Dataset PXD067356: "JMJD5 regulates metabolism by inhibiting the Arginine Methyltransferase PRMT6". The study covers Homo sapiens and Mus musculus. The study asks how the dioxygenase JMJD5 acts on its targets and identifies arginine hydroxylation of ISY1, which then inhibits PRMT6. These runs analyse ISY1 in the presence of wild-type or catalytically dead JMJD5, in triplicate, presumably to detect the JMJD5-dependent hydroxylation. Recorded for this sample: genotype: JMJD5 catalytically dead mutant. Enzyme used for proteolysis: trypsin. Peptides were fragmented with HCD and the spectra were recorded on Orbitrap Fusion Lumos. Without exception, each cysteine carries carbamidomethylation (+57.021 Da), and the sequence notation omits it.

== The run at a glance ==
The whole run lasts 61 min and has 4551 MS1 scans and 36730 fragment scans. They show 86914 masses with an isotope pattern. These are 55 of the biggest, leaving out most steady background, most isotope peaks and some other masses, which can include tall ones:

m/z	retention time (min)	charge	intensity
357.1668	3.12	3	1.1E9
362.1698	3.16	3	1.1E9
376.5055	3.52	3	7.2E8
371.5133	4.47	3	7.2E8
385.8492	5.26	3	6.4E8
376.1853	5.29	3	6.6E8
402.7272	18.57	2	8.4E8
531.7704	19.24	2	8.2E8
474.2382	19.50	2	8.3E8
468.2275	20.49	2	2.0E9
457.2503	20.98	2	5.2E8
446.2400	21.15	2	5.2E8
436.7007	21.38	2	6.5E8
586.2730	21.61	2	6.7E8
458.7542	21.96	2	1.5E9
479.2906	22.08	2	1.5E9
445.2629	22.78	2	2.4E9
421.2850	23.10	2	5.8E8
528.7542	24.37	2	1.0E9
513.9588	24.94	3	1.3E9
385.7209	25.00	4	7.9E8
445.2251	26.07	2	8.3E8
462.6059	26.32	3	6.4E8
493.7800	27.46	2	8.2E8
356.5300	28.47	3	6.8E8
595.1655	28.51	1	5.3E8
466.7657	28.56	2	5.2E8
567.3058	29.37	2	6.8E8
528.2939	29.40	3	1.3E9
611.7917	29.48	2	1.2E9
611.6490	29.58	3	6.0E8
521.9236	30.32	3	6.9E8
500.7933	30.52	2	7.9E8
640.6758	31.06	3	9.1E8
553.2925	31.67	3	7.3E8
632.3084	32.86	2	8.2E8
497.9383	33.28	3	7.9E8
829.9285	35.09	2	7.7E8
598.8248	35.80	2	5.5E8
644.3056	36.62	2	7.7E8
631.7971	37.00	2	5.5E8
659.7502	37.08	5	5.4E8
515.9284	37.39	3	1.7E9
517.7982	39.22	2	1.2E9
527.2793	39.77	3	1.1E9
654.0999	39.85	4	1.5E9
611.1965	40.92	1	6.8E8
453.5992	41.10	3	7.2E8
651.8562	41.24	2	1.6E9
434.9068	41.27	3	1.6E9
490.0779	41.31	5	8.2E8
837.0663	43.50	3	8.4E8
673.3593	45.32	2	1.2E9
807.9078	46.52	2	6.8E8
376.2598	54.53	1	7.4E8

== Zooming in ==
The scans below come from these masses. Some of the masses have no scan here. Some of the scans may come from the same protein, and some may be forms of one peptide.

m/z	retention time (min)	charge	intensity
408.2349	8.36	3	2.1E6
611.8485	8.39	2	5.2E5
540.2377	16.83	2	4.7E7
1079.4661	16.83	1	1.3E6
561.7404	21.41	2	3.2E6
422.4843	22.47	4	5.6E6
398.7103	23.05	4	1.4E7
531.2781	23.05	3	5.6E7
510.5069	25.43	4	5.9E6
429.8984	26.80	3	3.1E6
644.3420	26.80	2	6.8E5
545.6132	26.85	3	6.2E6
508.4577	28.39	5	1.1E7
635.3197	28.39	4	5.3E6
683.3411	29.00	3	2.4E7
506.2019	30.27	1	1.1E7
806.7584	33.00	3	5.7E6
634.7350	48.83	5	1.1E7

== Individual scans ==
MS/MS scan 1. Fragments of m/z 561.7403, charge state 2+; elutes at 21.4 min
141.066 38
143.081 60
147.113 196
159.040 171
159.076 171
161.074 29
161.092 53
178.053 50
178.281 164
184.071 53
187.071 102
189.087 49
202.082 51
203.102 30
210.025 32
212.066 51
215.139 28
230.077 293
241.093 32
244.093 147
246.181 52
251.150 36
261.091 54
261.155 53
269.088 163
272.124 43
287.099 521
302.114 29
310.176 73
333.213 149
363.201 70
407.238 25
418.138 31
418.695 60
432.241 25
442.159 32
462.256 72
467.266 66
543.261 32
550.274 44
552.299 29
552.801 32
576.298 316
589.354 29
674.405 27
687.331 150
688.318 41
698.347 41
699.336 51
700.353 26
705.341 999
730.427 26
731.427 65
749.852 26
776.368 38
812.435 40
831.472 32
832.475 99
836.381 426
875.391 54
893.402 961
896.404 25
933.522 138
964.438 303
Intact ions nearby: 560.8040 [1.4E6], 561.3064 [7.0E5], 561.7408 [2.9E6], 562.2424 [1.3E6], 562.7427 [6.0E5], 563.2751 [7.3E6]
ID: [Carbamyl]-DAGMENESVK (fairly high, 85%)
Fragment annotation: 147.113 y(1)+; 159.040 b(1)+; 202.082 a(2)+; 212.066 b(2)-H2O+; 230.077 b(2)+; 244.093 internal EN; 246.181 y(2)+; 261.091 internal ME; 269.088 b(3)-H2O+; 287.099 b(3)+; 333.213 y(3)+; 418.138 b(4)+; 418.695 y(7)++; 462.256 y(4)+; 576.298 y(5)+; 687.331 y(6)-H2O+; 688.318 y(6)-NH3+; 705.341 y(6)+; 836.381 y(7)+; 875.391 y(8)-H2O+; 893.402 y(8)+; 964.438 y(9)+

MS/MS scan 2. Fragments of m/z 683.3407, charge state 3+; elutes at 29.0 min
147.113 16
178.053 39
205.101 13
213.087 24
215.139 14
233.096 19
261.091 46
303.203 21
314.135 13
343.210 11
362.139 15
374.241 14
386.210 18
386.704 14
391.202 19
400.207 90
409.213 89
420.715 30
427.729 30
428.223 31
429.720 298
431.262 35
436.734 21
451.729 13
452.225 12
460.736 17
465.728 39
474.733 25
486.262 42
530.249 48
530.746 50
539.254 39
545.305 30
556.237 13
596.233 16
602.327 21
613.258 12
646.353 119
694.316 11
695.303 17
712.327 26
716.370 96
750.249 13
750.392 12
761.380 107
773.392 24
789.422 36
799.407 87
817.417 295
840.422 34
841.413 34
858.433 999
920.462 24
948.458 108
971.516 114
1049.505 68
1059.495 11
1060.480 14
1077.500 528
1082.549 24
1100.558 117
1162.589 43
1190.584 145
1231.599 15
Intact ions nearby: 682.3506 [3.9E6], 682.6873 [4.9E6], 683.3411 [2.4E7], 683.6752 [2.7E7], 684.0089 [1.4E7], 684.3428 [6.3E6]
ID: SVRASTNTMELPDTNGAGVK (high, 99%)
Fragment annotation: 147.113 y(1)+; 205.101 internal TM-CO; 213.087 internal PD; 233.096 internal TM; 261.091 internal ME; 303.203 y(3)+; 314.135 internal PDT; 343.210 b(3)+; 362.139 internal TME; 374.241 y(4)+; 400.207 b(8)-H2O++; 409.213 b(8)++; 420.715 y(9)-H2O++; 429.720 y(9)++; 431.262 y(5)+; 465.728 b(9)-H2O++; 474.733 b(9)++; 486.262 y(10)++; 530.249 b(10)-H2O++; 530.746 b(10)-NH3++; 539.254 b(10)++; 545.305 y(6)+; 556.237 internal PDTNGA; 602.327 b(6)+; 646.353 y(7)+; 716.370 b(7)+; 761.380 y(8)+; 789.422 a(8)+; 799.407 b(8)-H2O+; 817.417 b(8)+; 840.422 y(9)-H2O+; 841.413 y(9)-NH3+; 858.433 y(9)+; 920.462 a(9)+; 948.458 b(9)+; 971.516 y(10)+; 1049.505 a(10)+; 1059.495 b(10)-H2O+; 1060.480 b(10)-NH3+; 1077.500 b(10)+; 1082.549 y(11)-H2O+; 1100.558 y(11)+; 1162.589 a(11)+; 1190.584 b(11)+; 1231.599 y(12)+

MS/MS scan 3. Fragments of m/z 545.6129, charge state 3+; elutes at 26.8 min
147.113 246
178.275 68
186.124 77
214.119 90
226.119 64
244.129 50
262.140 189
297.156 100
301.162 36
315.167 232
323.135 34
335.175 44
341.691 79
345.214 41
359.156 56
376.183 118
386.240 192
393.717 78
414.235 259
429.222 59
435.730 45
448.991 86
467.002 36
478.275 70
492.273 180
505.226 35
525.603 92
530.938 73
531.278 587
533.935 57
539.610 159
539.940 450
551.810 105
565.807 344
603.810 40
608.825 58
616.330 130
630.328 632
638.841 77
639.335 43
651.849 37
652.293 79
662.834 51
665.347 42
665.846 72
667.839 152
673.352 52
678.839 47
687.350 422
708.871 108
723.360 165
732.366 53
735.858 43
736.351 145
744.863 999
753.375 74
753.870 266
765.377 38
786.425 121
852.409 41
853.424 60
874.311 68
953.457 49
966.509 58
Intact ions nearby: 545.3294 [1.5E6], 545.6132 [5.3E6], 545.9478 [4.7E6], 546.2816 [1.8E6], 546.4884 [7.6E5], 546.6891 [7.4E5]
ID: [Carbamyl]-TRGAPRTSLFENDK (medium, 80%)
Fragment annotation: 147.113 y(1)+; 226.119 internal GAP; 244.129 y(2)-H2O+; 262.140 y(2)+; 301.162 b(2)+; 341.691 b(6)++; 359.156 y(3)-NH3+; 376.183 y(3)+; 429.222 b(4)+; 435.730 b(8)++; 492.273 b(9)++; 505.226 y(4)+; 539.610 precursor-H2O+++; 539.940 precursor-NH3+++; 565.807 b(10)++; 603.810 y(10)++; 630.328 b(11)++; 652.293 y(5)+; 665.347 b(6)-NH3+; 667.839 y(12)++; 678.839 b(12)-NH3++; 687.350 b(12)++; 735.858 b(13)-H2O++; 736.351 b(13)-NH3++; 744.863 b(13)++; 765.377 y(6)+; 852.409 y(7)+; 853.424 b(8)-NH3+; 953.457 y(8)+; 966.509 b(9)-NH3+

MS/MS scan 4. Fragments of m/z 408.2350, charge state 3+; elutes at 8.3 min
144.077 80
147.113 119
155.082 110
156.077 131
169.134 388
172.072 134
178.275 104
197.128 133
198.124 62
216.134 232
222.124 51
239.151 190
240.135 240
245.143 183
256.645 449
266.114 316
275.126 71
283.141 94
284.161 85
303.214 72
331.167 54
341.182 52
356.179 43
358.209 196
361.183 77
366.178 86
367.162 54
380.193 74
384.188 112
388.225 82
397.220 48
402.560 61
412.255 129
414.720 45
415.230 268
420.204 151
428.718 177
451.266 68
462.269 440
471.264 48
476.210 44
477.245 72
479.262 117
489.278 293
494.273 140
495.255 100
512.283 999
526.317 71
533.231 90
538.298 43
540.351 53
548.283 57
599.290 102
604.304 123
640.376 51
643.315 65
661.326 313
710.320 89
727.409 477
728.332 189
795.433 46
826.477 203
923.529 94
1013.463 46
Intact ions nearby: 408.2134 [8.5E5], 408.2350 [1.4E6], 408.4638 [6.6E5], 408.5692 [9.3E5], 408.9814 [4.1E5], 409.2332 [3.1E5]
ID: [Carbamyl]-QKPVSKPGPNK (fairly high, 85%)
Fragment annotation: 144.077 a(1)+; 147.113 y(1)+; 155.082 internal PG; 169.134 internal PV-CO; 172.072 b(1)+; 197.128 internal PV; 198.124 internal SK-H2O; 216.134 internal SK; 240.135 b(4)-NH3++; 256.645 y(5)++; 283.141 b(2)-NH3+; 284.161 internal PVS; 341.182 y(3)-NH3+; 358.209 y(3)+; 366.178 internal PGPN; 380.193 b(3)-NH3+; 397.220 b(3)+; 402.560 precursor-NH3+++; 412.255 internal KPVS; 415.230 y(4)+; 462.269 y(9)++; 479.262 b(4)-NH3+; 495.255 y(5)-NH3+; 512.283 y(5)+; 526.317 y(10)++; 640.376 y(6)+; 727.409 y(7)+; 826.477 y(8)+; 923.529 y(9)+

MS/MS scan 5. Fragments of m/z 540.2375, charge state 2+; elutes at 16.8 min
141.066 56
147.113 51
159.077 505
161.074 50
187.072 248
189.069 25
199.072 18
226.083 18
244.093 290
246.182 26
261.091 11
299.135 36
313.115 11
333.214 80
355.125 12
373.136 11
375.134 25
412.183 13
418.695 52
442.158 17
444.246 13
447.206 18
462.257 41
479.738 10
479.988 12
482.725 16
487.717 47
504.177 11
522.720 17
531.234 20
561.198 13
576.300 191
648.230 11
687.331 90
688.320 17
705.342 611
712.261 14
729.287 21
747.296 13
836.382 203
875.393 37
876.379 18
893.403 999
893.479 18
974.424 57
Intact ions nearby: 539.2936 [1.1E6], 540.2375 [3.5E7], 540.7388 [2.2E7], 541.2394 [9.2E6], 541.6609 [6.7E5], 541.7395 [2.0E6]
Relative to scan 1, the neutral mass is about 43.01 Da lighter. Shared peaks include scan 1's y(2)+, y(3)+, y(4)+, y(5)+, y(6)+, y(7)+, y(7)++ and y(8)+. Moved by the same mass: that scan's b(2)+ to 187.072, b(3)+ to 244.093, b(4)+ to 375.134.
ID: DAGMENESVK (high, 99%)
Fragment annotation: 147.113 y(1)+; 159.077 a(2)+; 161.074 internal GM-CO; 187.072 b(2)+; 189.069 internal GM; 226.083 b(3)-H2O+; 244.093 b(3)+; 246.182 y(2)+; 261.091 internal ME; 333.214 y(3)+; 355.125 internal ENE-H2O; 373.136 internal ENE; 375.134 b(4)+; 418.695 y(7)++; 444.246 y(4)-H2O+; 447.206 y(8)++; 462.257 y(4)+; 482.725 y(9)++; 504.177 b(5)+; 531.234 precursor-H2O++; 576.300 y(5)+; 687.331 y(6)-H2O+; 688.320 y(6)-NH3+; 705.342 y(6)+; 836.382 y(7)+; 875.393 y(8)-H2O+; 876.379 y(8)-NH3+; 893.403 y(8)+

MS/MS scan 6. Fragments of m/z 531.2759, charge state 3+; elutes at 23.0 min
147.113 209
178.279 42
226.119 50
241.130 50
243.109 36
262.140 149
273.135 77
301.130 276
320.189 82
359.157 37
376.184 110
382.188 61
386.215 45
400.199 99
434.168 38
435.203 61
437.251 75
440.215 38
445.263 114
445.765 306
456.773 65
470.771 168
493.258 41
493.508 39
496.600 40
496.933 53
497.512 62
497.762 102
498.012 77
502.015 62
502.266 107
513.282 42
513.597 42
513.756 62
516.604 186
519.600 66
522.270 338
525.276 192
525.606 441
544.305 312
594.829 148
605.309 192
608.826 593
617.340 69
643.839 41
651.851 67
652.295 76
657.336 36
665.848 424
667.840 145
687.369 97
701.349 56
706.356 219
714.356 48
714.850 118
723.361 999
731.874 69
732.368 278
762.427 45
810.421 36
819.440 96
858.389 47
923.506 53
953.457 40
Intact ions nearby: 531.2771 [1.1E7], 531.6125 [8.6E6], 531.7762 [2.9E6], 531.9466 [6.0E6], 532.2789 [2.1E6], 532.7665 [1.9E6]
ID: TRGAPRTSLFENDK (high, 99%)
Fragment annotation: 147.113 y(1)+; 226.119 internal GAP; 241.130 b(2)-NH3+; 262.140 y(2)+; 320.189 b(6)++; 359.157 y(3)-NH3+; 376.184 y(3)+; 386.215 b(4)+; 470.771 b(9)++; 525.276 precursor-H2O+++; 525.606 precursor-NH3+++; 544.305 b(10)++; 608.826 b(11)++; 652.295 y(5)+; 657.336 b(12)-NH3++; 665.848 b(12)++; 667.840 y(12)++; 714.356 b(13)-H2O++; 714.850 b(13)-NH3++; 723.361 b(13)++; 810.421 b(8)-NH3+; 923.506 b(9)-NH3+; 953.457 y(8)+
Another precursor seems to contribute: QNLTGLCQK/2 at m/z 531.28, with 243.109 b(2)+; 435.203 y(3)+; 605.309 y(5)+; 706.356 y(6)+; 819.440 y(7)+

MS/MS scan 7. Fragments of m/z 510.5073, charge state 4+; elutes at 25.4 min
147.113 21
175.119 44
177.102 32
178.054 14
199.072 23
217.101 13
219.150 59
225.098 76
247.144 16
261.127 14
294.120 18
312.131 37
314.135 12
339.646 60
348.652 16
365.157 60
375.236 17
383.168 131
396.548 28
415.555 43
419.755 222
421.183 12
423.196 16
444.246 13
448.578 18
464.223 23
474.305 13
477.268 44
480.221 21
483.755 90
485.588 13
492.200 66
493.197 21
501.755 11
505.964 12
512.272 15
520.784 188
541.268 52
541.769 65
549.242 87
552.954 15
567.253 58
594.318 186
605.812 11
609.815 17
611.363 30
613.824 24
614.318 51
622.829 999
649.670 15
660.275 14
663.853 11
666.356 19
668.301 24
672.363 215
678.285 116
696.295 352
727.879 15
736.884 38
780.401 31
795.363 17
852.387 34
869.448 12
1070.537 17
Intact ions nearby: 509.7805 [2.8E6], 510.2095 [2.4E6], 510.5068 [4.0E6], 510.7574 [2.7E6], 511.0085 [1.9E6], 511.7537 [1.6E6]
ID: SHSAPSEVGFSDARHVTVR (high, 99%)
Fragment annotation: 175.119 y(1)+; 225.098 b(2)+; 294.120 b(3)-H2O+; 312.131 b(3)+; 314.135 internal PSE; 339.646 b(7)-H2O++; 348.652 b(7)++; 365.157 b(4)-H2O+; 375.236 y(3)+; 383.168 b(4)+; 396.548 y(10)+++; 415.555 y(11)+++; 419.755 y(7)++; 448.578 y(12)+++; 474.305 y(4)+; 477.268 y(8)++; 480.221 b(5)+; 512.272 y(9)-NH3++; 520.784 y(9)++; 549.242 b(6)-H2O+; 552.954 y(15)+++; 567.253 b(6)+; 594.318 y(10)++; 611.363 y(5)+; 613.824 y(11)-H2O++; 614.318 y(11)-NH3++; 622.829 y(11)++; 663.853 y(12)-NH3++; 668.301 a(7)+; 672.363 y(12)++; 678.285 b(7)-H2O+; 696.295 b(7)+; 727.879 y(13)-H2O++; 736.884 y(13)++; 780.401 y(14)++; 795.363 b(8)+; 852.387 b(9)+

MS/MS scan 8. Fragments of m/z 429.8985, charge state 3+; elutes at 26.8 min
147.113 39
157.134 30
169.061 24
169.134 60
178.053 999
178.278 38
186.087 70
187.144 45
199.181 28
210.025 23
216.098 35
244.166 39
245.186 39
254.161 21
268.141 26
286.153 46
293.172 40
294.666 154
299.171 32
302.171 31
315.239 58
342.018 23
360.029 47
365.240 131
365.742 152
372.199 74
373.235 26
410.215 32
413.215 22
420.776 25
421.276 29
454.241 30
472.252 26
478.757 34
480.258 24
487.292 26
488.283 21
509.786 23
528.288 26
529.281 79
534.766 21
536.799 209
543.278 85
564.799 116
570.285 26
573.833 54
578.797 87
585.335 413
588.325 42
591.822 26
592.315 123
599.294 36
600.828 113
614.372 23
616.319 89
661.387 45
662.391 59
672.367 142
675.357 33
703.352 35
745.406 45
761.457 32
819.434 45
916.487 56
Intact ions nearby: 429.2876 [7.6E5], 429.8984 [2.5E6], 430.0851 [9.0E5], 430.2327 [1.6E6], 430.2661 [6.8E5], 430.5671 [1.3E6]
ID: SQRPFSPREAL (high, 99%)
Fragment annotation: 216.098 b(2)+; 293.172 y(5)++; 372.199 b(3)+; 454.241 internal PREA; 478.757 b(8)++; 488.283 y(4)+; 528.288 y(9)-NH3++; 534.766 b(9)-NH3++; 536.799 y(9)++; 543.278 b(9)++; 570.285 b(10)-NH3++; 578.797 b(10)++; 585.335 y(5)+; 588.325 a(5)+; 591.822 y(10)-H2O++; 592.315 y(10)-NH3++; 599.294 b(5)-NH3+; 600.828 y(10)++; 616.319 b(5)+; 672.367 y(6)+; 675.357 a(6)+; 703.352 b(6)+; 819.434 y(7)+; 916.487 y(8)+

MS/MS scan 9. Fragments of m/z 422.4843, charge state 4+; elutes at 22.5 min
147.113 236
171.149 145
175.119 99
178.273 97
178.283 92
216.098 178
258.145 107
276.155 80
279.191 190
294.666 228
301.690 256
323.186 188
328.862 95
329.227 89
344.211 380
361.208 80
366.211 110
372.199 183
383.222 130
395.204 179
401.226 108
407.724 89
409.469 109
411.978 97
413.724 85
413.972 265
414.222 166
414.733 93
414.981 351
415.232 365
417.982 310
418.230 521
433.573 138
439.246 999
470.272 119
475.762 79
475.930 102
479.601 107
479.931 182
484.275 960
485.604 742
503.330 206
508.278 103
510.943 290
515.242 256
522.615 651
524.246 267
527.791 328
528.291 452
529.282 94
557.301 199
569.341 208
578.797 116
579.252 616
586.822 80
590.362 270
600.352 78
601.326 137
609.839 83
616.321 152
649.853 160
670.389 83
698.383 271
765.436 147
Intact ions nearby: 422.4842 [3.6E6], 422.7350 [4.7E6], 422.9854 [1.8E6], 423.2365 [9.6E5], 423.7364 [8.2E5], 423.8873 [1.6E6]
Relative to scan 8, this peptide measures about 399.23 Da heavier. Recurring here: that scan's b(2)+, b(3)+, b(5)+ and b(10)++.
ID: SQRPFSPREALRSR (high, 99%)
Fragment annotation: 175.119 y(1)+; 216.098 b(2)+; 301.690 y(5)++; 328.862 y(8)+++; 366.211 y(6)++; 372.199 b(3)+; 401.226 y(3)-NH3+; 417.982 precursor-H2O++++; 418.230 precursor-NH3++++; 439.246 y(11)+++; 470.272 internal REAL; 475.930 b(12)+++; 484.275 y(8)-NH3++; 527.791 y(9)-NH3++; 578.797 b(10)++; 601.326 y(10)-NH3++; 609.839 y(10)++; 616.321 b(5)+; 649.853 y(11)-NH3++

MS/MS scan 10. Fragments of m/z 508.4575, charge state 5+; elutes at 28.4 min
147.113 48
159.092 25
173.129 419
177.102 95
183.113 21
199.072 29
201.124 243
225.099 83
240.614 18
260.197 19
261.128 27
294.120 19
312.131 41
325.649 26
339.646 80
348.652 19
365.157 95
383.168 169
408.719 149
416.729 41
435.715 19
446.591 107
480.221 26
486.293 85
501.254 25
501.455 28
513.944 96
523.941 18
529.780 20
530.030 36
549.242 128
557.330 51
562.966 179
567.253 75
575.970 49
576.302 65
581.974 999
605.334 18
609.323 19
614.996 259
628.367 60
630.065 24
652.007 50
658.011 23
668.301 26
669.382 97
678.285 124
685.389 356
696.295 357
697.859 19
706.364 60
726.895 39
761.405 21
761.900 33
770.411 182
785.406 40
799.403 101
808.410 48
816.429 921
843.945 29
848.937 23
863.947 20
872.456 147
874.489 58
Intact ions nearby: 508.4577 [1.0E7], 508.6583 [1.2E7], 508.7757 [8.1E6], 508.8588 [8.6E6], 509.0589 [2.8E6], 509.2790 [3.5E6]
Against scan 7, this peptide measures about 499.25 Da heavier. Recurring here: that scan's b(2)+, b(3)+, b(4)+, b(5)+, b(6)+, b(7)+ and b(7)++. Moved by the same mass, divided by the ion's charge: that scan's y(3)+ to 874.489 (y(7)+ here), y(7)++ to 669.382 (y(11)++ here), y(8)++ to 726.895 (y(12)++ here), y(9)++ to 770.411 (y(13)++ here), y(10)++ to 843.945 (y(14)++ here).
ID: SHSAPSEVGFSDARHVTVRNAWK (high, 99%)
Fragment annotation: 147.113 y(1)+; 159.092 imm. W; 173.129 internal VT-CO; 183.113 internal VT-H2O; 201.124 internal VT; 225.099 b(2)+; 240.614 b(5)++; 294.120 b(3)-H2O+; 312.131 b(3)+; 339.646 b(7)-H2O++; 348.652 b(7)++; 365.157 b(4)-H2O+; 383.168 b(4)+; 446.591 y(11)+++; 480.221 b(5)+; 513.944 y(13)+++; 549.242 b(6)-H2O+; 562.966 y(14)+++; 567.253 b(6)+; 581.974 y(15)+++; 614.996 y(16)+++; 658.011 y(17)+++; 668.301 a(7)+; 669.382 y(11)++; 678.285 b(7)-H2O+; 696.295 b(7)+; 726.895 y(12)++; 761.405 y(13)-H2O++; 761.900 y(13)-NH3++; 770.411 y(13)++; 843.945 y(14)++; 863.947 y(15)-NH3++; 872.456 y(15)++; 874.489 y(7)+

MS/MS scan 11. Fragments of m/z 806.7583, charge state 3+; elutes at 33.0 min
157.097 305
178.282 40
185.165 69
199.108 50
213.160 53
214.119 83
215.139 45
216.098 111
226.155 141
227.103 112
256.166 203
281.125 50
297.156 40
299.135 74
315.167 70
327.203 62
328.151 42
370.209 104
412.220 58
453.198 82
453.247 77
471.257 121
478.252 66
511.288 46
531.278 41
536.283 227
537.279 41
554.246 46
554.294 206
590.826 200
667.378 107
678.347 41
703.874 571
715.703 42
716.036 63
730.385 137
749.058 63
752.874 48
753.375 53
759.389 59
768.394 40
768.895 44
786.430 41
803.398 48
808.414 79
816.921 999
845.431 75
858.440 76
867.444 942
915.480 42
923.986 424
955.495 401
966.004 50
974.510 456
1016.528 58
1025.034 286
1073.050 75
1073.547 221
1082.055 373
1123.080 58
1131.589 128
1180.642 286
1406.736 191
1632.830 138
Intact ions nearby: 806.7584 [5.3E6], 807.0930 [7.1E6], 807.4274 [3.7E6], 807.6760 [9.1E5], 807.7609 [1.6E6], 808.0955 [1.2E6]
ID: [Carbamyl]-LVNTTITPEPEPKPQPNSREK (fairly high, 85%)
Fragment annotation: 157.097 b(1)+; 199.108 internal TP; 214.119 internal VN; 215.139 internal TI; 216.098 internal NT; 226.155 internal PK; 227.103 internal PE; 256.166 b(2)+; 281.125 internal PNS-H2O; 297.156 internal VNT-H2O; 299.135 internal PNS; 315.167 internal VNT; 328.151 internal TPE; 370.209 b(3)+; 453.198 internal PEPE; 453.247 b(4)-H2O+; 471.257 b(4)+; 478.252 y(8)++; 554.294 b(5)-H2O+; 590.826 y(10)++; 667.378 b(6)-H2O+; 678.347 internal PEPEPK; 703.874 y(12)++; 730.385 y(6)+; 759.389 y(13)-H2O++; 768.394 y(13)++; 768.895 y(13)++ 13C; 786.430 b(7)+; 808.414 y(14)-NH3++; 816.921 y(14)++; 858.440 y(7)+; 867.444 y(15)++; 915.480 y(16)-NH3++; 923.986 y(16)++; 955.495 y(8)+; 966.004 y(17)-NH3++; 974.510 y(17)++; 1016.528 y(18)-NH3++; 1025.034 y(18)++; 1073.050 y(19)-H2O++; 1073.547 y(19)-NH3++; 1082.055 y(19)++; 1123.080 y(20)-NH3++; 1131.589 y(20)++; 1180.642 y(10)+; 1406.736 y(12)+; 1632.830 y(14)+

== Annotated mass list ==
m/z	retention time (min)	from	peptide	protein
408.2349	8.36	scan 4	[Carbamyl]-QKPVSKPGPNK	LUZP1
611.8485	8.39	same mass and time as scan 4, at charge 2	[Carbamyl]-QKPVSKPGPNK	LUZP1
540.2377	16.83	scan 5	DAGMENESVK	LUZP1
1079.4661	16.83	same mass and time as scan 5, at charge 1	DAGMENESVK	LUZP1
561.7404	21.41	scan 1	[Carbamyl]-DAGMENESVK	LUZP1
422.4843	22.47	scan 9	SQRPFSPREALRSR	LUZP1
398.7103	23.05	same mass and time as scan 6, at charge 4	TRGAPRTSLFENDK	LUZP1
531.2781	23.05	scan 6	TRGAPRTSLFENDK	LUZP1
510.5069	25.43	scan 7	SHSAPSEVGFSDARHVTVR	LUZP1
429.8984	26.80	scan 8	SQRPFSPREAL	LUZP1
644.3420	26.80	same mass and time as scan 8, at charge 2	SQRPFSPREAL	LUZP1
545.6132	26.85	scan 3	[Carbamyl]-TRGAPRTSLFENDK (uncertain)	LUZP1, if the peptide is right
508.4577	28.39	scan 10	SHSAPSEVGFSDARHVTVRNAWK	LUZP1
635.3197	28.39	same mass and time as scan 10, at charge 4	SHSAPSEVGFSDARHVTVRNAWK	LUZP1
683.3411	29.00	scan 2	SVRASTNTMELPDTNGAGVK	LUZP1
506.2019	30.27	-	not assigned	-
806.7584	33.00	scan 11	[Carbamyl]-LVNTTITPEPEPKPQPNSREK	LUZP1
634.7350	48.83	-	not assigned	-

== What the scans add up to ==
- Scans 1, 2, 4, 5, 6, 7, 8, 9, 10 and 11: 9 peptides of Leucine zipper protein 1 (LUZP1, Q86V48). These scans cover residues 673-693, 696-753, 781-791 and 903-925 of its 1076 residues. Scan 3 may belong here too.